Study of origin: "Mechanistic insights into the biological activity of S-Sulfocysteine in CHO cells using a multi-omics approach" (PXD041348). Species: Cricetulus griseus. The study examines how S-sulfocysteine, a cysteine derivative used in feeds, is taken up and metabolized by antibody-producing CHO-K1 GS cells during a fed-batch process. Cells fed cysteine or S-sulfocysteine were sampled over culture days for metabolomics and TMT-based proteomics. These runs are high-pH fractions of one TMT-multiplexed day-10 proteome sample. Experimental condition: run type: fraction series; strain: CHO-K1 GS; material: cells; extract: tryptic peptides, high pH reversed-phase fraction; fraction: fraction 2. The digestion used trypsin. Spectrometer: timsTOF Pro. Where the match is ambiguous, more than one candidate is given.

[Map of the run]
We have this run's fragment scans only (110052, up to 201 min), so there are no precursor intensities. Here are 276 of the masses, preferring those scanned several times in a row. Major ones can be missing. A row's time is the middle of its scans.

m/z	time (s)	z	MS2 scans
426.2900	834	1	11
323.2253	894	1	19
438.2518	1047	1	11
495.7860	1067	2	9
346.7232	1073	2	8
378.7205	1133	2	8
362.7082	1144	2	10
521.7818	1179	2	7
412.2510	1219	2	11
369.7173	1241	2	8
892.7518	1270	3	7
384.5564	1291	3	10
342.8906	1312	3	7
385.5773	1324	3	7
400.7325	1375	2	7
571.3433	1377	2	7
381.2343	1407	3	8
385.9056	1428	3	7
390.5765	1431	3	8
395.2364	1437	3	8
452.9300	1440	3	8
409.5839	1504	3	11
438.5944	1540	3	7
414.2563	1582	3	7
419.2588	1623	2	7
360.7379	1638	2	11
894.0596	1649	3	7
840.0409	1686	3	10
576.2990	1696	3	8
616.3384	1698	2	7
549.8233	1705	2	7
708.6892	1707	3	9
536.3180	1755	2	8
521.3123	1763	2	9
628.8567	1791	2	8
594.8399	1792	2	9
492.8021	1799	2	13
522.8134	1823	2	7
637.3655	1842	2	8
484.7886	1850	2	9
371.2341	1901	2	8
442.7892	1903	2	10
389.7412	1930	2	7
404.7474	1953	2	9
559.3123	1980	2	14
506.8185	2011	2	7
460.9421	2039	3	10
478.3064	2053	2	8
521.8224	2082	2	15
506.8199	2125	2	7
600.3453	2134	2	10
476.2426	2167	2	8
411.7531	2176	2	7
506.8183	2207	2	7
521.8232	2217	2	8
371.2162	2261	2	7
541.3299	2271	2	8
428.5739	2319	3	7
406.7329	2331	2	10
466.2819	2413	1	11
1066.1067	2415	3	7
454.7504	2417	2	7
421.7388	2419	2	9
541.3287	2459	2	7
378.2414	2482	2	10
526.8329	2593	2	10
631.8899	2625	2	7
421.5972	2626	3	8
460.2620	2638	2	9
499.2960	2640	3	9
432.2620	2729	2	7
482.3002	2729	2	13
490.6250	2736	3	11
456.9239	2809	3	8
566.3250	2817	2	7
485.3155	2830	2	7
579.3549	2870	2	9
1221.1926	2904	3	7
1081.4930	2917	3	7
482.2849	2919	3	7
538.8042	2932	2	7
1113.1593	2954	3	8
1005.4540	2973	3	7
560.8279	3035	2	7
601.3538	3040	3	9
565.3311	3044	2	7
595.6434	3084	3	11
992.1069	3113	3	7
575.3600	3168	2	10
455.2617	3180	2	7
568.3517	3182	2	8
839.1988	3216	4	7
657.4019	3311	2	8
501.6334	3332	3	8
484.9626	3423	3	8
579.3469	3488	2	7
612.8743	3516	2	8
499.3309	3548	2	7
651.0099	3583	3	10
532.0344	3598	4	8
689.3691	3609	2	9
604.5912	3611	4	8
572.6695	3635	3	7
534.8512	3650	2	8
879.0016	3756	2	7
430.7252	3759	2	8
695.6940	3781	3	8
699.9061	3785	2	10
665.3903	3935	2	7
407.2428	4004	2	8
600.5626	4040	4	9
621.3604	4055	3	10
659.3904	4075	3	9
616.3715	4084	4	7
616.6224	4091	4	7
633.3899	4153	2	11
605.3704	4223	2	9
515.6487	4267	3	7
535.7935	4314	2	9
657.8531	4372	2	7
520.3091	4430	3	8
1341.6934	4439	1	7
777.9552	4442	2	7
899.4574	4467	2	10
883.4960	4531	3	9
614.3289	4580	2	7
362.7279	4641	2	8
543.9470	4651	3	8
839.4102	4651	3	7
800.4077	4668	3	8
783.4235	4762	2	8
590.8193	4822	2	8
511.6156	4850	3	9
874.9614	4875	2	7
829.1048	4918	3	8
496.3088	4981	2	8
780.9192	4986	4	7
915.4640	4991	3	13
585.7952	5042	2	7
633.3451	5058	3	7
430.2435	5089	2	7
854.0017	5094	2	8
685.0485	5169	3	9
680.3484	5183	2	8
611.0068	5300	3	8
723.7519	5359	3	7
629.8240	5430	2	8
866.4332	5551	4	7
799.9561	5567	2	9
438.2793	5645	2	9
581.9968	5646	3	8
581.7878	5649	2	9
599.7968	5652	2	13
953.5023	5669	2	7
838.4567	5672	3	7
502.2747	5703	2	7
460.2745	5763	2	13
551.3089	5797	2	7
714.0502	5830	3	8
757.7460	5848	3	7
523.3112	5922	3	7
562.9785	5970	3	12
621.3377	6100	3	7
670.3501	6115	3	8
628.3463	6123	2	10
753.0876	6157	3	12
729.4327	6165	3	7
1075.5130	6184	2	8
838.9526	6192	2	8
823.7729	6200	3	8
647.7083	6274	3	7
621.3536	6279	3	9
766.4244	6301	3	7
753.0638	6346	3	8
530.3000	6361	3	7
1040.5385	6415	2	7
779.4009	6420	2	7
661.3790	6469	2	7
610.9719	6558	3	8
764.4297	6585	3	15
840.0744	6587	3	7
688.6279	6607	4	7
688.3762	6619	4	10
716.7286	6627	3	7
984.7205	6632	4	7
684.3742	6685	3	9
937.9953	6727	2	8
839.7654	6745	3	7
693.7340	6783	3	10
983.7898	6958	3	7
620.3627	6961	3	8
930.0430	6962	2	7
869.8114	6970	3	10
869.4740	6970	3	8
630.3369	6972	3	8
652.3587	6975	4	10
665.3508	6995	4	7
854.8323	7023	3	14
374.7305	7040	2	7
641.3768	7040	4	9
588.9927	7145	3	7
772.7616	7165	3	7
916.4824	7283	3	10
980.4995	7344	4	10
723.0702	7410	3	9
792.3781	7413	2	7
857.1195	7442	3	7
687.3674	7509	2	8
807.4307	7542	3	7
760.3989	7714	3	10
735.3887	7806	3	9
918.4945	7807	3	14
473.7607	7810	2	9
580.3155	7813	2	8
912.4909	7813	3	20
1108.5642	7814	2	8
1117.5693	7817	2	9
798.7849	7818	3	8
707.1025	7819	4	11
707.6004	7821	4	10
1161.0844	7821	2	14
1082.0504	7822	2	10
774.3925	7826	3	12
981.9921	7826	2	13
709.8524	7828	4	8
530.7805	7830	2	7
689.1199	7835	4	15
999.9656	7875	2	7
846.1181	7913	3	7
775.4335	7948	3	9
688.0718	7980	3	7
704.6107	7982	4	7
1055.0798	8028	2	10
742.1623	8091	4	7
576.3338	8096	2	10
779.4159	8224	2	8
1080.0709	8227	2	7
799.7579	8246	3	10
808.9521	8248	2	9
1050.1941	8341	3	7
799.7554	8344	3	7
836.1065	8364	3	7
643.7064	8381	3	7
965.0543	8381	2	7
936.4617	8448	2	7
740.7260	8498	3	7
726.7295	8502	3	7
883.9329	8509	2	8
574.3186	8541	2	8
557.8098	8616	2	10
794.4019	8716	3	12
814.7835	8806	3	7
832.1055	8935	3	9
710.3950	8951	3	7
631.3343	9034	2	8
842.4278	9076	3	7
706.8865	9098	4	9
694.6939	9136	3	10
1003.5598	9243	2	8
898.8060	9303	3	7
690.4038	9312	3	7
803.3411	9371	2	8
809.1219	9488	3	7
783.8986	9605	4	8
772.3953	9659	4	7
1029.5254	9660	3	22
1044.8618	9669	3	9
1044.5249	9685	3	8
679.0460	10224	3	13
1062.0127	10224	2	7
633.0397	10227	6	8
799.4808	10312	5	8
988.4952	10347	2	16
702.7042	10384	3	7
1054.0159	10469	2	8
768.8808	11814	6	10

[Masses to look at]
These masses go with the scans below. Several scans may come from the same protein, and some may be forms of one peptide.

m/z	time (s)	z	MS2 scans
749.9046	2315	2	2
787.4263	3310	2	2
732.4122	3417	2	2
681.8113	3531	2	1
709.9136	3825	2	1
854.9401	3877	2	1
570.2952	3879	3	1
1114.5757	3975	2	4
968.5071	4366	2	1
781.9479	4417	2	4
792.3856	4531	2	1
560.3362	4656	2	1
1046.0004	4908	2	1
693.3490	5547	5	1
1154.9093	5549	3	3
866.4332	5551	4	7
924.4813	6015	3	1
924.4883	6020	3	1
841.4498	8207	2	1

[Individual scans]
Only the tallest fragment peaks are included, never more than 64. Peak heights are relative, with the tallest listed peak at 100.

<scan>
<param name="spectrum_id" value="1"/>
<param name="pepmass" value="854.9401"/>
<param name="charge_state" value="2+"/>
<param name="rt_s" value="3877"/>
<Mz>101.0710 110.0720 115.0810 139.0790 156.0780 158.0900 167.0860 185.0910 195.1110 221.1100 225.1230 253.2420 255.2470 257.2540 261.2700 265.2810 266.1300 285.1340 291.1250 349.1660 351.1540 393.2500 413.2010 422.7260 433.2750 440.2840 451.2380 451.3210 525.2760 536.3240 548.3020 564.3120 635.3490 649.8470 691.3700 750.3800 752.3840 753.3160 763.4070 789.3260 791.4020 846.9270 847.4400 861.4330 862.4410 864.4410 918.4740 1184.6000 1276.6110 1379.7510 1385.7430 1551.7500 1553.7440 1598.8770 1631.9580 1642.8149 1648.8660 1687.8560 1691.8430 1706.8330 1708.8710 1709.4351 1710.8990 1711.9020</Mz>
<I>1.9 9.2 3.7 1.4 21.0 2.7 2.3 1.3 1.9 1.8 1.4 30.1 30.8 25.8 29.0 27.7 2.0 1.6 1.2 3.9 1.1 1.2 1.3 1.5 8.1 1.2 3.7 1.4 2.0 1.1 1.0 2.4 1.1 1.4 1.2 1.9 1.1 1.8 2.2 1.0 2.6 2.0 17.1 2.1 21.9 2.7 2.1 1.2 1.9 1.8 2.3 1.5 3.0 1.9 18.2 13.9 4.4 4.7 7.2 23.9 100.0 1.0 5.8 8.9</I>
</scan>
Annotation: Q immonium 101.0710; H immonium 110.0720; y1 156.0780; b1 433.2750; y4 525.2760; y6 750.3800; a4 763.4070; b4 791.4020; y7 847.4400; b5 862.4410; y8 918.4740; b8 1184.6000; y11 1276.6110; p 1708.8710
Candidate: (tmtpro)-QPC(cam)TAPPQLQQH
Confidence: 0.99
Lower-ranked matches: none found
Source protein: Cornifin alpha (LOC100760951, A0A8C2LP27)

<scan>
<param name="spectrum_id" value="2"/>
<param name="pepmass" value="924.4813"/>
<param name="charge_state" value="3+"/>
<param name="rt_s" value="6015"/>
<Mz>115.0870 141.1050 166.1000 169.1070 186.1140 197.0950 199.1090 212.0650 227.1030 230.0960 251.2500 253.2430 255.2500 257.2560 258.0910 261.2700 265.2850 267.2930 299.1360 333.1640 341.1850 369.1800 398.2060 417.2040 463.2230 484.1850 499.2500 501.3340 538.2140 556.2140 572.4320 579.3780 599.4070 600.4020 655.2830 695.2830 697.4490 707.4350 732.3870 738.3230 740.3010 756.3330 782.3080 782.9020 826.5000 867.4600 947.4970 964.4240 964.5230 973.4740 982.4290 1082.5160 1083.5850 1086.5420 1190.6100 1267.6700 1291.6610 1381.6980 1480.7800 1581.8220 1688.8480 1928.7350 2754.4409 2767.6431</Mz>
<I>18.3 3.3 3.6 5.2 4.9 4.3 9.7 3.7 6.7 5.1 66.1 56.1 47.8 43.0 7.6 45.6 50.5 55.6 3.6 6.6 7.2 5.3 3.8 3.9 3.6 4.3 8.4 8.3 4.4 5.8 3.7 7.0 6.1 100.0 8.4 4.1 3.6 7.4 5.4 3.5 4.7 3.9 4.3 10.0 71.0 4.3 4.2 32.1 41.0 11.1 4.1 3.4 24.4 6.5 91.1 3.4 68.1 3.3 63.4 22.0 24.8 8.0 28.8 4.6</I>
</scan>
Annotation: int(TP) 199.1090; int(PE) 227.1030; int(PC(cam)-CO) 230.0960; int(PC(cam)) 258.0910; int(PSN) 299.1360; int(PEPC(cam)) 484.1850; int(PSNVT) 499.2500; b2 501.3340; int(PC(cam)PSN) 556.2140; y2 579.3780; b3 600.4020; int(PC(cam)PSNV) 655.2830; b4 697.4490; y3 707.4350; int(PEPC(cam)QQ) 740.3010; b5 826.5000; y4 867.4600; y5-NH3 947.4970; y5 964.5230; y14^2+ 973.4740; b7 1083.5850; y16^2+ 1086.5420; y7 1190.6100; b9 1267.6700; y8 1291.6610; b10 1381.6980; b11 1480.7800; b12 1581.8220; y12 1688.8480
Candidate: (tmtpro)-PVVPEPC(cam)PSNVTPEPC(cam)QQK(tmtpro)
Confidence: 0.99
Lower-ranked matches: none found
Source protein: Cornifin alpha (LOC100760951, A0A8C2LP27)

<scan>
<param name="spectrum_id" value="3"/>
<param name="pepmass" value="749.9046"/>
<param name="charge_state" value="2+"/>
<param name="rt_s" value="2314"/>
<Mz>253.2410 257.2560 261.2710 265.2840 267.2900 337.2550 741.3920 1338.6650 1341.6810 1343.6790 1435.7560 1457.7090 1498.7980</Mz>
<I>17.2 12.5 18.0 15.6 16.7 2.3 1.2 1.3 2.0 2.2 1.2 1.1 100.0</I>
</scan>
Annotation: p-NH3^2+ 741.3920; p 1498.7980
Candidate: (tmtpro)-GQGGAGPVGGQGPR
Confidence: 0.60
Lower-ranked matches: none found
Source protein: Splicing factor proline/glutamine rich (polypyrimidine tract binding protein associated) (Sfpq, A0A8C2LX33), if the peptide is right

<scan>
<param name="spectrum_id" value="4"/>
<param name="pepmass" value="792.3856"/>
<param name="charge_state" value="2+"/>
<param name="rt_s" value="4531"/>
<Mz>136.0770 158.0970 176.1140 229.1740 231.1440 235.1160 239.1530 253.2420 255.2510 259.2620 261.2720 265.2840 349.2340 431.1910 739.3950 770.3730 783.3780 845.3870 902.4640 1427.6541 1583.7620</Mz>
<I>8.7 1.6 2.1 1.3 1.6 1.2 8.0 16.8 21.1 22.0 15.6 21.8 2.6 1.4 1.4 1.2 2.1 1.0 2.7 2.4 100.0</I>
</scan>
Annotation: Y immonium 136.0770; b4 739.3950; p-H2O^2+ 783.3780; y6 845.3870; b5 902.4640; p 1583.7620
Candidate: (tmtpro)-GTFEYEYSQR
Confidence: 0.60
Lower-ranked matches: none found
Source protein: Splicing factor proline/glutamine rich (polypyrimidine tract binding protein associated) (Sfpq, A0A8C2LX33), if the peptide is right

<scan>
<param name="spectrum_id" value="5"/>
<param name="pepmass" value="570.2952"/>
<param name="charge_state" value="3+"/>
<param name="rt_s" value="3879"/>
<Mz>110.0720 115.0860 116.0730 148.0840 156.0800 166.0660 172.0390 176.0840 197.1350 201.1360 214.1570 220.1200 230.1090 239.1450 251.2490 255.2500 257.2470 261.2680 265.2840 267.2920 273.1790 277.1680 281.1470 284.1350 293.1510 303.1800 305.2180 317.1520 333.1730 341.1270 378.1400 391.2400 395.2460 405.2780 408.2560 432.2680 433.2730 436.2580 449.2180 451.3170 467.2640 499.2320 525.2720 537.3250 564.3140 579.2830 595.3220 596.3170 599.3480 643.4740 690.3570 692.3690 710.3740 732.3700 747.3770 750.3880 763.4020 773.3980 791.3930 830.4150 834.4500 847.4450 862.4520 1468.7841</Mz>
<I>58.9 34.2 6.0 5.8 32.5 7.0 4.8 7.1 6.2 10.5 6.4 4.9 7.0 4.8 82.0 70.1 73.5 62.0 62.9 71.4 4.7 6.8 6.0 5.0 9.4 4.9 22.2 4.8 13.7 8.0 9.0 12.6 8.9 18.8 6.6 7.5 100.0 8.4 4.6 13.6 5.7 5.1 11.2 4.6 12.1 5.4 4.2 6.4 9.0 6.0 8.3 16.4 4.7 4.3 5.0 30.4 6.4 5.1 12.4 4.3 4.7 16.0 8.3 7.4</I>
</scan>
The same neutral mass as scan 1, at another charge and at about the same time. Shared peaks include that scan's b1, b4, b5, y4, y6 and y7.
Annotation: H immonium 110.0720; y2 284.1350; a1 405.2780; b1 433.2730; int(PPQL) 436.2580; int(PQLQ) 467.2640; y4 525.2720; int(PPQLQ) 564.3140; int(PQLQQ) 595.3220; b3 690.3570; int(PPQLQQ) 692.3690; y6 750.3880; b4-H2O 773.3980; b4 791.3930; y7-NH3 830.4150; a5 834.4500; y7 847.4450; b5 862.4520
Candidate: (tmtpro)-QPC(cam)TAPPQLQQH
Confidence: 0.99
Lower-ranked matches: none found
Source protein: Cornifin alpha (LOC100760951, A0A8C2LP27)

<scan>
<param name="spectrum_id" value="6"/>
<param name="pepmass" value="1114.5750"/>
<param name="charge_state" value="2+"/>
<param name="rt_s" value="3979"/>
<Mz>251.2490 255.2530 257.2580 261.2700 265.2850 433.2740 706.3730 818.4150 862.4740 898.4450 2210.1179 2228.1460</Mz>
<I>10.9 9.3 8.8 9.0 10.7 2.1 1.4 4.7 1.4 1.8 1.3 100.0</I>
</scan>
Annotation: b1 433.2740; b4 818.4150; y5 862.4740; y13^2+ 898.4450; p 2228.1460
Candidate: (tmtpro)-QPC(cam)QPPPQEPC(cam)GPK(tmtpro)
Confidence: 0.60
Lower-ranked matches: none found
Source protein: Cornifin alpha (LOC100760951, A0A8C2LP27), if the peptide is right

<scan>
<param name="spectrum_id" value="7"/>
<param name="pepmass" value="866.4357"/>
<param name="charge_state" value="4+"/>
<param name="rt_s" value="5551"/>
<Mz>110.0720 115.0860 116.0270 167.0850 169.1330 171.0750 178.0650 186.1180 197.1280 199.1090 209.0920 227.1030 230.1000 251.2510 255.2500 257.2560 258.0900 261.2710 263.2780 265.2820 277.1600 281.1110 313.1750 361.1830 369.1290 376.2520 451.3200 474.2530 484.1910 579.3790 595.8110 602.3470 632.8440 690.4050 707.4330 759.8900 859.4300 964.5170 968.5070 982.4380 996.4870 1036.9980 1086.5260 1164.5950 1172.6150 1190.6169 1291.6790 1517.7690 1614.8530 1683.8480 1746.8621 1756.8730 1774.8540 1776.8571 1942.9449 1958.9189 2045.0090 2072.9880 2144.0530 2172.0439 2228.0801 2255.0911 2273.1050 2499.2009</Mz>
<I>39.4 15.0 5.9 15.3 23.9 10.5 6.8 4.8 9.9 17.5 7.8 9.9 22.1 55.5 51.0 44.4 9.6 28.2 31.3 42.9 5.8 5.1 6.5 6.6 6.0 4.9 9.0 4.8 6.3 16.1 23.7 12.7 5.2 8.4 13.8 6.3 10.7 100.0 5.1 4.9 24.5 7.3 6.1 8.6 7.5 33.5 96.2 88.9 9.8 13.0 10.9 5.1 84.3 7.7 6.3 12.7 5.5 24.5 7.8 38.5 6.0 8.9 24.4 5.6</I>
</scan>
Compared with scan 2, this peptide measures about 691.29 Da heavier. Shared peaks include scan 2's y2, y3, y5 and y7. Moved by the same mass: that scan's b3 to 1291.6790 (b9 here), b5 to 1517.7690 (b11 here), b7 to 1774.8540 (b13 here), b10 to 2072.9880 (b16 here), b11 to 2172.0439 (b17 here).
Annotation: H immonium 110.0720; int(PV-CO) 169.1330; int(PV) 197.1280; int(TP) 199.1090; int(PE-H2O) 209.0920; int(PE) 227.1030; int(PC(cam)) 258.0900; b1 376.2520; y1 451.3200; y5-NH3^2+ 474.2530; y2 579.3790; y7^2+ 595.8110; b3 602.3470; y3-NH3 690.4050; y3 707.4330; b5 859.4300; y5 964.5170; b6 996.4870; b16^2+ 1036.9980; b17^2+ 1086.5260; y7-H2O 1172.6150; y7 1190.6169; b9 1291.6790; b11 1517.7690; a13 1746.8621; b13 1774.8540; b16 2072.9880; a17 2144.0530; b17 2172.0439; b18-H2O 2255.0911; b18 2273.1050; b20 2499.2009
Candidate: (tmtpro)-APEPC(cam)HPVVPEPC(cam)PSNVTPEPC(cam)QQK(tmtpro)
Confidence: 0.99
Lower-ranked matches: none found
Source protein: Cornifin alpha (LOC100760951, A0A8C2LP27)

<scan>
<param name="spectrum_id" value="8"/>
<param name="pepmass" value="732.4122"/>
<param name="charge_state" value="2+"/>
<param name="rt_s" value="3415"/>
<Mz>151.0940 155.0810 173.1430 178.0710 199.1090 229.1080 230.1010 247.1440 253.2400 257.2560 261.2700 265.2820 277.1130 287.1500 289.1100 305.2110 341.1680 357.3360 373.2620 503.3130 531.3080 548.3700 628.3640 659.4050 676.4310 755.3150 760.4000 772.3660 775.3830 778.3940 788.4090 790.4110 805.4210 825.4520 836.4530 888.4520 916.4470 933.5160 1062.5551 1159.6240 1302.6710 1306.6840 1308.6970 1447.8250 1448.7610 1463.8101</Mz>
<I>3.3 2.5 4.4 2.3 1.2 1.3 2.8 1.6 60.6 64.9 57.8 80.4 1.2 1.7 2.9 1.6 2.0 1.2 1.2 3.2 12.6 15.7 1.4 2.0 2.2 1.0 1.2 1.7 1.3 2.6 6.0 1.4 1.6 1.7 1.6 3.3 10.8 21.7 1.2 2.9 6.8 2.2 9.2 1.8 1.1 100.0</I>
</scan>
Annotation: cleaved tag 305.2110; a2 503.3130; b2 531.3080; y2 548.3700; b3 628.3640; y3-NH3 659.4050; y3 676.4310; y4 836.4530; a5 888.4520; b5 916.4470; y5 933.5160; y6 1062.5551; p 1463.8101
Candidate: (tmtpro)-PEPC(cam)QPK(tmtpro)
Confidence: 0.80
Lower-ranked matches: none found
Source protein: Cornifin alpha (LOC100760951, A0A8C2LP27), if the peptide is right

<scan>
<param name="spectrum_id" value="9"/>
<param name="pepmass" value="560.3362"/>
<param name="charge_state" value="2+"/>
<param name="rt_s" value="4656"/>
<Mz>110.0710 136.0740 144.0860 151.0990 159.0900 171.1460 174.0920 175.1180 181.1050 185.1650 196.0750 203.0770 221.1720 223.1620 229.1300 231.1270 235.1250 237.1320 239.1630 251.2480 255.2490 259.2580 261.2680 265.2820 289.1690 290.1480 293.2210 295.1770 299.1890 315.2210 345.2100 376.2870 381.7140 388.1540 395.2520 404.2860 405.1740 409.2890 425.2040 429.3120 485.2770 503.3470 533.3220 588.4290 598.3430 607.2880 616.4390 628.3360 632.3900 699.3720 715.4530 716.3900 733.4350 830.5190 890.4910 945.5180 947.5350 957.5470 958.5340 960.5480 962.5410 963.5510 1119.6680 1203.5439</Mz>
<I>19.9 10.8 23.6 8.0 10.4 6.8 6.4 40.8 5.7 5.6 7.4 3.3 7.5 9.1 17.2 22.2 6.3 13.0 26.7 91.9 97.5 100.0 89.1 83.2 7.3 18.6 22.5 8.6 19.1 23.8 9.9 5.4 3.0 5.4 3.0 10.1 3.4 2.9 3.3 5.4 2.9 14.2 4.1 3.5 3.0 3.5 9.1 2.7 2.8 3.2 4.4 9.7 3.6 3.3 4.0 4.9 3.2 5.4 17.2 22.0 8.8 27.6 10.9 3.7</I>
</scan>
Annotation: y1 175.1180; y2 290.1480; a1 376.2870; y3-NH3 388.1540; b1 404.2860; y3 405.1740; b2 503.3470; a3 588.4290; b3 616.4390; y6-NH3 699.3720; y6 716.3900; b5 830.5190; p 1119.6680
Candidate: (tmtpro)-VVIVDDR
Confidence: 0.80
Lower-ranked matches: none found
Source protein: Splicing factor proline/glutamine rich (polypyrimidine tract binding protein associated) (Sfpq, A0A8C2LX33), if the peptide is right

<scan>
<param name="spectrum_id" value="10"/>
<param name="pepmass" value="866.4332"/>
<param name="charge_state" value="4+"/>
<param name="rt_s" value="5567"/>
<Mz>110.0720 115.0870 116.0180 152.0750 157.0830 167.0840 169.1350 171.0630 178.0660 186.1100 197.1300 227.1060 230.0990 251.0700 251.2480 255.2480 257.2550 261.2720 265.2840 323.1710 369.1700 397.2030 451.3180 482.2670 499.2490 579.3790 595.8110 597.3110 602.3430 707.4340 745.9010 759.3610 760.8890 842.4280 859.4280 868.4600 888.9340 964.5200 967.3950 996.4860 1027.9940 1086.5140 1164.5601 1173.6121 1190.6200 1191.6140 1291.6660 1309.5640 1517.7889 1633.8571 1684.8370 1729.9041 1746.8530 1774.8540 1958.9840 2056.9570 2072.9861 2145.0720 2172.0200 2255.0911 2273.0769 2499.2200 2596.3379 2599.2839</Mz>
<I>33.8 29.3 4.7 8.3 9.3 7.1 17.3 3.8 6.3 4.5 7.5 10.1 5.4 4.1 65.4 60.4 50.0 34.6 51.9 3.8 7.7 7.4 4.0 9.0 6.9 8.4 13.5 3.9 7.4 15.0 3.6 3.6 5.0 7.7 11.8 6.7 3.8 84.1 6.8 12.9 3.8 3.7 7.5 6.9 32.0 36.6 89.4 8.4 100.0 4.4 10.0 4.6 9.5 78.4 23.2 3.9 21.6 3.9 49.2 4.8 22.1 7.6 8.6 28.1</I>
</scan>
Same precursor as scan 7 and at about the same time. Shared peaks include that scan's b18, b20, y1, y2, y3, y5, y7 and y7^2+.
Annotation: H immonium 110.0720; int(PV-CO) 169.1350; int(PV) 197.1300; y1 451.3180; int(PSNVT) 499.2490; y2 579.3790; y7^2+ 595.8110; b3 602.3430; y3 707.4340; b5 859.4280; y5 964.5200; b6 996.4860; b16-H2O^2+ 1027.9940; b17^2+ 1086.5140; y7-NH3 1173.6121; y7 1190.6200; y7 13C 1191.6140; b9 1291.6660; b11 1517.7889; a13 1746.8530; b13 1774.8540; y15-H2O 2056.9570; b16 2072.9861; b17 2172.0200; b18-H2O 2255.0911; b18 2273.0769; b20 2499.2200
Candidate: (tmtpro)-APEPC(cam)HPVVPEPC(cam)PSNVTPEPC(cam)QQK(tmtpro)
Confidence: 0.99
Lower-ranked matches: none found
Source protein: Cornifin alpha (LOC100760951, A0A8C2LP27)

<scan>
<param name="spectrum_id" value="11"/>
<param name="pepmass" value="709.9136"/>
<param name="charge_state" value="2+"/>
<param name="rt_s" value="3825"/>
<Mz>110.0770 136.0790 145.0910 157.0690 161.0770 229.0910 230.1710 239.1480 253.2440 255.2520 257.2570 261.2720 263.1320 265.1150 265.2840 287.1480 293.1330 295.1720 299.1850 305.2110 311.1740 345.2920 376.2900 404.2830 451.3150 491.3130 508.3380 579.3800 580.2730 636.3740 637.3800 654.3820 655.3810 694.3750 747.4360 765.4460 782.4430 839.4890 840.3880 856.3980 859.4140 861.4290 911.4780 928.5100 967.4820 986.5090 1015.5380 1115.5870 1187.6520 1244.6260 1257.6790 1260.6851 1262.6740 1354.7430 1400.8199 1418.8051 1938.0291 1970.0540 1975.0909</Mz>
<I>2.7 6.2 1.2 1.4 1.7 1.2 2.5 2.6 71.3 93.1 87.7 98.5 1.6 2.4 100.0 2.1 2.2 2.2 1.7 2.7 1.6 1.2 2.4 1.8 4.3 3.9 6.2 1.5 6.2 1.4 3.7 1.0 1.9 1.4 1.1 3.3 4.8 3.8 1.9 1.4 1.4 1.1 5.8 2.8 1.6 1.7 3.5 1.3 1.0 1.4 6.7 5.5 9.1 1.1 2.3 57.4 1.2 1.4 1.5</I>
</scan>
Annotation: a1 376.2900; b1 404.2830; y1 451.3150; b2 491.3130; y2 508.3380; b3-H2O 636.3740; y3 637.3800; b3 654.3820; y4-H2O 747.4360; y4 765.4460; b4 782.4430; b5 911.4780; y5 928.5100; y6 1015.5380; p 1418.8051
Candidate: (tmtpro)-VSYQEGK(tmtpro)
Confidence: 0.90
Lower-ranked matches: none found
Source protein: Succinate dehydrogenase assembly factor 4, mitochondrial (Sdhaf4, G3GUE2)

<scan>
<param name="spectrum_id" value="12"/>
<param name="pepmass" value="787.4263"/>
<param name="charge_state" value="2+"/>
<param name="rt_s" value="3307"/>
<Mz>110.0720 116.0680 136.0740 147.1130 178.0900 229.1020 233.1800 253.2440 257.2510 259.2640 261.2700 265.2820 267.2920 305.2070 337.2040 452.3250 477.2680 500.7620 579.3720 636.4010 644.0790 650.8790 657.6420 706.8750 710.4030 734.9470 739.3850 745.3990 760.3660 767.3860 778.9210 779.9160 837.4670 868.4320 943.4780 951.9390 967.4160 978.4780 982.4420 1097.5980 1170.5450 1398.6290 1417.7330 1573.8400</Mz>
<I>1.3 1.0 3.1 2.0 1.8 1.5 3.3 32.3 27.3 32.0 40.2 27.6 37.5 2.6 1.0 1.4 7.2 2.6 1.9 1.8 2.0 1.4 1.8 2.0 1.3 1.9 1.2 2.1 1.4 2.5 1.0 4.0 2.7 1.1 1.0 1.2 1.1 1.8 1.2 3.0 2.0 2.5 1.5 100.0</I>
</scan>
Annotation: Y immonium 136.0740; b2 477.2680; y2 579.3720; y3 636.4010; p-NH3^2+ 778.9210; y6 837.4670; y8 1097.5980; p 1573.8400
Candidate: (tmtpro)-GDPYGSGGQK(tmtpro)
Confidence: 0.50
Lower-ranked matches: none found
Source protein: Splicing factor proline/glutamine rich (polypyrimidine tract binding protein associated) (Sfpq, A0A8C2LX33), if the peptide is right

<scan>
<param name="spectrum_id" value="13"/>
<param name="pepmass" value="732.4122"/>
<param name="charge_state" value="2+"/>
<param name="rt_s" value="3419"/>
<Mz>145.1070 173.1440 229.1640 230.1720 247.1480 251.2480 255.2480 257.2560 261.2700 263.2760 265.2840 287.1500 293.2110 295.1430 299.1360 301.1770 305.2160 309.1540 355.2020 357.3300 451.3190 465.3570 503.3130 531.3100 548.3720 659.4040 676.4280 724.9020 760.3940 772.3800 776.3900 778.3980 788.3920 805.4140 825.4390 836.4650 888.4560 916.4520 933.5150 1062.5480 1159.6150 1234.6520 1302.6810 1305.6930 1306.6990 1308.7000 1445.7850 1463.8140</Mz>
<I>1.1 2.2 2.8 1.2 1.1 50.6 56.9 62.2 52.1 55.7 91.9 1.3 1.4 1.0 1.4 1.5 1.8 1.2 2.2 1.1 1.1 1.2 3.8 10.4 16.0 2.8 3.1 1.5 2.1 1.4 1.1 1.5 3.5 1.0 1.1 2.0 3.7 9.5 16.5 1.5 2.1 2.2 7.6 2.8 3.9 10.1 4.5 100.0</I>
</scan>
Annotation: cleaved tag 305.2160; y1 451.3190; a2 503.3130; b2 531.3100; y2 548.3720; y3-NH3 659.4040; y3 676.4280; a4 760.3940; b4 788.3920; y4 836.4650; a5 888.4560; b5 916.4520; y5 933.5150; y6 1062.5480; p 1463.8140
Candidate: (tmtpro)-PEPC(cam)QPK(tmtpro)
Confidence: 0.90
Lower-ranked matches: none found
Source protein: Cornifin alpha (LOC100760951, A0A8C2LP27)

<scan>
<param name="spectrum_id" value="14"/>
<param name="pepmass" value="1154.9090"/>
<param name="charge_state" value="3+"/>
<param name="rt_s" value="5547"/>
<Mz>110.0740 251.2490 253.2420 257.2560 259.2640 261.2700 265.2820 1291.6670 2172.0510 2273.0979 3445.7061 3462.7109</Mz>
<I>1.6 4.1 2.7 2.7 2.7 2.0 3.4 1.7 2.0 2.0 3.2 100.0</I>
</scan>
The same neutral mass as scan 10, in a different charge state and at about the same time. The peaks in common include that scan's b9, b17 and b18.
Annotation: H immonium 110.0740; b9 1291.6670; b17 2172.0510; b18 2273.0979; p 3462.7109
Candidate: (tmtpro)-APEPC(cam)HPVVPEPC(cam)PSNVTPEPC(cam)QQK(tmtpro)
Confidence: 0.60
Lower-ranked matches: none found
Source protein: Cornifin alpha (LOC100760951, A0A8C2LP27), if the peptide is right

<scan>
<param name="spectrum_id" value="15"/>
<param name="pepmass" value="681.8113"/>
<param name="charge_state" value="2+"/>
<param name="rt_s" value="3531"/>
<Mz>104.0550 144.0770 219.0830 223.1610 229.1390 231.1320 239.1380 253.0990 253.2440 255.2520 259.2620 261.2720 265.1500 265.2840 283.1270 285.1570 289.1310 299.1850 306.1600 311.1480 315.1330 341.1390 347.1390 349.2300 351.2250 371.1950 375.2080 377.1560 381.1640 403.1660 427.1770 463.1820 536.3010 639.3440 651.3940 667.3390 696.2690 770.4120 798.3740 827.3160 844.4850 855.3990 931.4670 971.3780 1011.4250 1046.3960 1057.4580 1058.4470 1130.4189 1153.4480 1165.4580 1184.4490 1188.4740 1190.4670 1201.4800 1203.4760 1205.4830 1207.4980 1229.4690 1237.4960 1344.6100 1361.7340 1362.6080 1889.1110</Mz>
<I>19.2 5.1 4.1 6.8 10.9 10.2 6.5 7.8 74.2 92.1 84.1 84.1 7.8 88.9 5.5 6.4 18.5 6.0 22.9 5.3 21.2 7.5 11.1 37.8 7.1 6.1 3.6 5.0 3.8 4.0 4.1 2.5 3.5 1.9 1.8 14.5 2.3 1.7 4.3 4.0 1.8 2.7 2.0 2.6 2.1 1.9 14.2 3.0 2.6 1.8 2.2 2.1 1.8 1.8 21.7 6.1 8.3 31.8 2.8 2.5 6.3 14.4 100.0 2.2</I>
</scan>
Annotation: M immonium 104.0550; y5^2+ 283.1270; y2-NH3 289.1310; y2 306.1600; b3 536.3010; a4 639.3440; b4 667.3390; y6 696.2690; b5 798.3740; y7 827.3160; b6 855.3990; y9 971.3780; b8 1057.4580; p 1362.6080
Candidate: (tmtpro)-SGSMMGSDMR
Confidence: 0.80
Lower-ranked matches: none found
Source protein: Splicing factor proline/glutamine rich (polypyrimidine tract binding protein associated) (Sfpq, A0A8C2LX33), if the peptide is right

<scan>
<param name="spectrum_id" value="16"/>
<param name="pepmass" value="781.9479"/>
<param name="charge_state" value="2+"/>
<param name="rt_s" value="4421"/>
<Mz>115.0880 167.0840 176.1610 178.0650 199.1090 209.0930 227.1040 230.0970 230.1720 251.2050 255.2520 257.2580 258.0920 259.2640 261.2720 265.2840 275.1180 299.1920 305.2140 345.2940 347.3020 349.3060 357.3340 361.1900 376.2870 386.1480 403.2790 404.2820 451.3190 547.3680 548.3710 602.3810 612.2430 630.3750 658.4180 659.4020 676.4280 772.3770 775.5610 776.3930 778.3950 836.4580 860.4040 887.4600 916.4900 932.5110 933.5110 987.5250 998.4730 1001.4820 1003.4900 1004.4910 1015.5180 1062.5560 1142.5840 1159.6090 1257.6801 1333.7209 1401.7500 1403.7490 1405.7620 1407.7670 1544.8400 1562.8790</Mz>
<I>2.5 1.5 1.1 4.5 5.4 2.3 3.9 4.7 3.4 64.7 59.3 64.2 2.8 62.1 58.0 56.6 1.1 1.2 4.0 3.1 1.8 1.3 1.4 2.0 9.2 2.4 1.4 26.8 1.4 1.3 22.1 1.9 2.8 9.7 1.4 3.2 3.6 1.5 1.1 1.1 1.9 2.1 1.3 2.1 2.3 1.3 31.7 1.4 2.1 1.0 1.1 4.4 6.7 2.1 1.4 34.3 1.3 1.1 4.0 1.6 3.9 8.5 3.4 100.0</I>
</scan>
Against scan 13, this peptide measures about 99.07 Da heavier. Recurring here: that scan's y1, y2, y3, y4, y5 and y6. Moved by the same mass: that scan's b2 to 630.3750 (b3 here), b4 to 887.4600 (b5 here), b5 to 1015.5180 (b6 here).
Annotation: cleaved tag 305.2140; a1 376.2870; int(PC(cam)Q) 386.1480; b1 404.2820; y1 451.3190; y2 548.3710; a3 602.3810; int(PEPC(cam)Q) 612.2430; b3 630.3750; y3-H2O 658.4180; y3-NH3 659.4020; y3 676.4280; y4 836.4580; b5 887.4600; y5-NH3 916.4900; y5 933.5110; a6 987.5250; b6 1015.5180; y6 1062.5560; y7-NH3 1142.5840; y7 1159.6090; p 1562.8790
Candidate: (tmtpro)-VPEPC(cam)QPK(tmtpro)
Confidence: 0.99
Lower-ranked matches: none found
Source protein: Cornifin alpha (LOC100760951, A0A8C2LP27)

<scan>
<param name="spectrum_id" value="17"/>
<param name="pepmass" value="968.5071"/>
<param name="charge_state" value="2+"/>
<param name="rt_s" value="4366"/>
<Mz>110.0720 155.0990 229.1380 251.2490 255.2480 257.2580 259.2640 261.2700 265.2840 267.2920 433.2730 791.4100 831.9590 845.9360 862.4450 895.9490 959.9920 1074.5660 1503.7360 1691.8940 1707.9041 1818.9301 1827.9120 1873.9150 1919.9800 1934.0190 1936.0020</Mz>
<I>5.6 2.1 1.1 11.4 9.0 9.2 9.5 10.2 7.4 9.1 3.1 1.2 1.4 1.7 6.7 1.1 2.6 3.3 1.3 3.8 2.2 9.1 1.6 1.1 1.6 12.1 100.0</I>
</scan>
Relative to scan 1, this peptide measures about 227.13 Da heavier. The peaks in common include that scan's b1, b4 and b5. Moved by the same mass: scan 1's y7 to 1074.5660 (y9 here), y11 to 1503.7360 (y13 here).
Annotation: H immonium 110.0720; b1 433.2730; b4 791.4100; b12^2+ 845.9360; b5 862.4450; p-NH3^2+ 959.9920; y9 1074.5660; y13 1503.7360; b13 1818.9301; p 1936.0020
Candidate: (tmtpro)-QPC(cam)TAPPQLQQHQV
Confidence: 0.85
Lower-ranked matches: none found
Source protein: Cornifin alpha (LOC100760951, A0A8C2LP27)

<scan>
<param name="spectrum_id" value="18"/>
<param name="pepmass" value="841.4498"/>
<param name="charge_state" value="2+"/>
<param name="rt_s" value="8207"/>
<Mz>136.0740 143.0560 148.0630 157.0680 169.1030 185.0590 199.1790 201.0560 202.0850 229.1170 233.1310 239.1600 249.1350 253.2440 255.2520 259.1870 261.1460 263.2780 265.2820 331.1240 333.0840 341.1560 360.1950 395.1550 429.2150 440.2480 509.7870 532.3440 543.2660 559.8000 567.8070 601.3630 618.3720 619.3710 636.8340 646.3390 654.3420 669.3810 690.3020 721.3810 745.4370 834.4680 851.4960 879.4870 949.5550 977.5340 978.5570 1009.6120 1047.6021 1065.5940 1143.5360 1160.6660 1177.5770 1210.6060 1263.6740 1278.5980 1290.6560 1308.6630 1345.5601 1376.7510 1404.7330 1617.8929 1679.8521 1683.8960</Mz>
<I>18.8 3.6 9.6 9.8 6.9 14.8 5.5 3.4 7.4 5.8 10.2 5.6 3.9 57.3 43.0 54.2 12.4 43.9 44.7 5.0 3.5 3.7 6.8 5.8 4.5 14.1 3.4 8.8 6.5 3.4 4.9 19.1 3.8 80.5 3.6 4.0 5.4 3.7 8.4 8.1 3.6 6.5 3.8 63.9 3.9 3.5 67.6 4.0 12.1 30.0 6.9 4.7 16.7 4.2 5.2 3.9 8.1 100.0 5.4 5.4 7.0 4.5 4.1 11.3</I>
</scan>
Annotation: Y immonium 136.0740; y1 148.0630; y2 261.1460; int(SNE) 331.1240; int(PYV) 360.1950; b2 532.3440; b3-H2O 601.3630; b3 619.3710; a5 851.4960; b5 879.4870; b6 978.5570; b7 1065.5940; b9-H2O 1290.6560; b9 1308.6630; b10-NH3 1404.7330
Candidate: (tmtpro)-NLSPYVSNELLE
Confidence: 0.99
Lower-ranked matches: none found
Source protein: Splicing factor proline/glutamine rich (polypyrimidine tract binding protein associated) (Sfpq, A0A8C2LX33)

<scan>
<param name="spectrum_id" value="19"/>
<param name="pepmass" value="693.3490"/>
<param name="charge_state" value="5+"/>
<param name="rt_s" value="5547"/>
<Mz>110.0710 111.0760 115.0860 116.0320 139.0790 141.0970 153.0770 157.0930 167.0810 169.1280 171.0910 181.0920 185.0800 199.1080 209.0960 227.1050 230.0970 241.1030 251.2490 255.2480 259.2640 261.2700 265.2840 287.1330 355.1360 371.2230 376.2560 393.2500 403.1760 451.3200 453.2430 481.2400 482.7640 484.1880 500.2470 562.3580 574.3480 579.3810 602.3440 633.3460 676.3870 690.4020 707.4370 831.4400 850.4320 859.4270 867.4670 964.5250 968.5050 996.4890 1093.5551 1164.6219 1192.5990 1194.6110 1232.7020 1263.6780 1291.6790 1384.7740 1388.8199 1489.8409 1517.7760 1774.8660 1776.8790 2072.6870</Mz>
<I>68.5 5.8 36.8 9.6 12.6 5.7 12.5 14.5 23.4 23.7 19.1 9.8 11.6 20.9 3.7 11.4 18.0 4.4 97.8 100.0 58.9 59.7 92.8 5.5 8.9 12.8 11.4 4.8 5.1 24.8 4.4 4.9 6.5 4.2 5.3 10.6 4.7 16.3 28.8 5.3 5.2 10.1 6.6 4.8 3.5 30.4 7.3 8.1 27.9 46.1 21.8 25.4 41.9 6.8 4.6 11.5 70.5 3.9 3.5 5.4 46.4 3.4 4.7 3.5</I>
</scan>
The same neutral mass as scan 10, at another charge and at about the same time. Shared peaks include that scan's b6, b9, b11, b13, y1, y2, y3 and y5.
Annotation: H immonium 110.0710; H immonium 13C 111.0760; b1 376.2560; int(PVVP) 393.2500; y1 451.3200; y5^2+ 482.7640; int(PEPC(cam)) 484.1880; y2-NH3 562.3580; a3 574.3480; y2 579.3810; b3 602.3440; y3-NH3 690.4020; y3 707.4370; a5 831.4400; y4-NH3 850.4320; b5 859.4270; y4 867.4670; y5 964.5250; b6 996.4890; b7 1093.5551; a8 1164.6219; b8 1192.5990; a9 1263.6780; b9 1291.6790; b11 1517.7760; b13 1774.8660
Candidate: (tmtpro)-APEPC(cam)HPVVPEPC(cam)PSNVTPEPC(cam)QQK(tmtpro)
Confidence: 0.95
Lower-ranked matches: none found
Source protein: Cornifin alpha (LOC100760951, A0A8C2LP27)

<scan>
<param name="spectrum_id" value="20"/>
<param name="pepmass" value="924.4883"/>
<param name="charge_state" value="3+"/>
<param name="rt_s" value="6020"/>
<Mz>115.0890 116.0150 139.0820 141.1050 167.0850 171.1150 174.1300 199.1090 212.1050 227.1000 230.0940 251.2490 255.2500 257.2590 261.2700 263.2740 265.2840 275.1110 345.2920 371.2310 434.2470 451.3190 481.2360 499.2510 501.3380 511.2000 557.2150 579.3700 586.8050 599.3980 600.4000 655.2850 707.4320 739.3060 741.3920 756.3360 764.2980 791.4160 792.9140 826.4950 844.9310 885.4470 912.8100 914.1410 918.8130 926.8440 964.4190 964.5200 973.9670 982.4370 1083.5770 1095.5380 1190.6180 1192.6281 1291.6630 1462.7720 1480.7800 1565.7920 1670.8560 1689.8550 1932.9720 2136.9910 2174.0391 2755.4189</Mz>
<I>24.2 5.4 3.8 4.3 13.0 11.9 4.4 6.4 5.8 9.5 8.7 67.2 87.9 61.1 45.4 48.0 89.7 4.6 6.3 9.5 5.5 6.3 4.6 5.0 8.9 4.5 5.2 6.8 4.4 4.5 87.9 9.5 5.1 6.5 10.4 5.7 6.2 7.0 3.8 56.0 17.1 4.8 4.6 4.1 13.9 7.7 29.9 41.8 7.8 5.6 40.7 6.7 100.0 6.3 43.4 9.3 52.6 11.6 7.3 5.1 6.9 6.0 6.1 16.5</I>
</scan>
Same precursor as scan 2 and at about the same time. The peaks in common include scan 2's b5, b7, b11, y2, y3, y5, y7 and y8.
Annotation: int(TP) 199.1090; int(PE) 227.1000; y1 451.3190; int(PSNVT) 499.2510; b2 501.3380; y2 579.3700; y7-H2O^2+ 586.8050; b3 600.4000; int(PC(cam)PSNV) 655.2850; y3 707.4320; b5 826.4950; y12^2+ 844.9310; p-NH3^3+ 918.8130; y5 964.5200; b7 1083.5770; y7 1190.6180; y8 1291.6630; b11-H2O 1462.7720; b11 1480.7800; y12-H2O 1670.8560
Candidate: (tmtpro)-PVVPEPC(cam)PSNVTPEPC(cam)QQK(tmtpro)
Confidence: 0.90
Lower-ranked matches: none found
Source protein: Cornifin alpha (LOC100760951, A0A8C2LP27)

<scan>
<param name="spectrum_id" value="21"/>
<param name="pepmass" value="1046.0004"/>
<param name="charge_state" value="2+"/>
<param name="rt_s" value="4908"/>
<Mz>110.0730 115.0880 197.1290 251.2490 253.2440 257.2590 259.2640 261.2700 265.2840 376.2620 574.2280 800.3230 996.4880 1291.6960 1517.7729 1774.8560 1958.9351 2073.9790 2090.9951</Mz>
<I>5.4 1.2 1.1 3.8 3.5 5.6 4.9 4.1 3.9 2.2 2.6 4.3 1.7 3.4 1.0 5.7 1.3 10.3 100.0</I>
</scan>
Relative to scan 10, this peptide measures about 1371.72 Da lighter. Recurring here: that scan's b6, b11 and b13.
Annotation: H immonium 110.0730; y5 574.2280; y7 800.3230; b6 996.4880; b11 1517.7729; b13 1774.8560; b15 1958.9351; p 2090.9951
Candidate: (tmtpro)-APEPC(cam)HPVVPEPC(cam)PSN
Confidence: 0.90
Lower-ranked matches: none found
Source protein: Cornifin alpha (LOC100760951, A0A8C2LP27)

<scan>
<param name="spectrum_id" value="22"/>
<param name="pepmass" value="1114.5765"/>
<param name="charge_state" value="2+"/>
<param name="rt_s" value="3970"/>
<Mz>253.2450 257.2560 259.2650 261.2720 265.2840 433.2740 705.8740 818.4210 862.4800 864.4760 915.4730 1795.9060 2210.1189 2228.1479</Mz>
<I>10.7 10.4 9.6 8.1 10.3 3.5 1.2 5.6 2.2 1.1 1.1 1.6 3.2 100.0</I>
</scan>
Annotation: b1 433.2740; y10^2+ 705.8740; b4 818.4210; y5 862.4800; b5 915.4730; y13 1795.9060; p 2228.1479
Candidate: (tmtpro)-QPC(cam)QPPPQEPC(cam)GPK(tmtpro)
Confidence: 0.90
Lower-ranked matches: none found
Source protein: Cornifin alpha (LOC100760951, A0A8C2LP27)

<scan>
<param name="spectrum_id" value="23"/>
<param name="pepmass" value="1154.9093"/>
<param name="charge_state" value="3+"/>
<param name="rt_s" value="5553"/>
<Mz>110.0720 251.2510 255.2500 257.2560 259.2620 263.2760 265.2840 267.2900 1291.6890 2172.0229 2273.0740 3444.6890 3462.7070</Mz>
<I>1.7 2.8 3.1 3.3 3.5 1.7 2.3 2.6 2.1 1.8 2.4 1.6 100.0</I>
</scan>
Same neutral mass as scan 10, in a different charge state and at about the same time. Shared peaks include that scan's b9, b17 and b18.
Annotation: H immonium 110.0720; b9 1291.6890; b17 2172.0229; b18 2273.0740; p 3462.7070
Candidate: (tmtpro)-APEPC(cam)HPVVPEPC(cam)PSNVTPEPC(cam)QQK(tmtpro)
Confidence: 0.60
Lower-ranked matches: none found
Source protein: Cornifin alpha (LOC100760951, A0A8C2LP27), if the peptide is right

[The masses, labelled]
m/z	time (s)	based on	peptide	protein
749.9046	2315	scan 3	(tmtpro)-GQGGAGPVGGQGPR (uncertain)	Sfpq, if the peptide is right
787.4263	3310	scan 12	(tmtpro)-GDPYGSGGQK(tmtpro) (uncertain)	Sfpq, if the peptide is right
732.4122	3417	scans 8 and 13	(tmtpro)-PEPC(cam)QPK(tmtpro)	Cornifin alpha (A0A8C2LP27)
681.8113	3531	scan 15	(tmtpro)-SGSMMGSDMR (uncertain)	Sfpq, if the peptide is right
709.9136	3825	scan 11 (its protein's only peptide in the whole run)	(tmtpro)-VSYQEGK(tmtpro)	Sdhaf4 (rests on one peptide)
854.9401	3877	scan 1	(tmtpro)-QPC(cam)TAPPQLQQH	Cornifin alpha (A0A8C2LP27)
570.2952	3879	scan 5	(tmtpro)-QPC(cam)TAPPQLQQH	Cornifin alpha (A0A8C2LP27)
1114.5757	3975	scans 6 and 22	(tmtpro)-QPC(cam)QPPPQEPC(cam)GPK(tmtpro)	Cornifin alpha (A0A8C2LP27)
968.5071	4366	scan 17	(tmtpro)-QPC(cam)TAPPQLQQHQV	Cornifin alpha (A0A8C2LP27)
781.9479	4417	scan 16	(tmtpro)-VPEPC(cam)QPK(tmtpro)	Cornifin alpha (A0A8C2LP27)
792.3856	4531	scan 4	(tmtpro)-GTFEYEYSQR (uncertain)	Sfpq, if the peptide is right
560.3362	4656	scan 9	(tmtpro)-VVIVDDR (uncertain)	Sfpq, if the peptide is right
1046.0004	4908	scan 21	(tmtpro)-APEPC(cam)HPVVPEPC(cam)PSN	Cornifin alpha (A0A8C2LP27)
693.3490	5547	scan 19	(tmtpro)-APEPC(cam)HPVVPEPC(cam)PSNVTPEPC(cam)QQK(tmtpro)	Cornifin alpha (A0A8C2LP27)
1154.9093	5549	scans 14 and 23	(tmtpro)-APEPC(cam)HPVVPEPC(cam)PSNVTPEPC(cam)QQK(tmtpro) (uncertain)	Cornifin alpha (A0A8C2LP27), if the peptide is right
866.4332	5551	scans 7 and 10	(tmtpro)-APEPC(cam)HPVVPEPC(cam)PSNVTPEPC(cam)QQK(tmtpro)	Cornifin alpha (A0A8C2LP27)
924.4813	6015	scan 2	(tmtpro)-PVVPEPC(cam)PSNVTPEPC(cam)QQK(tmtpro)	Cornifin alpha (A0A8C2LP27)
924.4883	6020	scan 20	(tmtpro)-PVVPEPC(cam)PSNVTPEPC(cam)QQK(tmtpro)	Cornifin alpha (A0A8C2LP27)
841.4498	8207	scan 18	(tmtpro)-NLSPYVSNELLE	Sfpq

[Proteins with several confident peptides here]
- Scans 1, 2, 5, 7, 10, 13, 16, 17, 19, 20, 21 and 22: 8 peptides of Cornifin alpha (LOC100760951, A0A8C2LP27). These scans cover residues 8-21, 23-36, 45-52 and 101-125 of its 129 residues. Scans 6, 8, 14 and 23 may belong here too.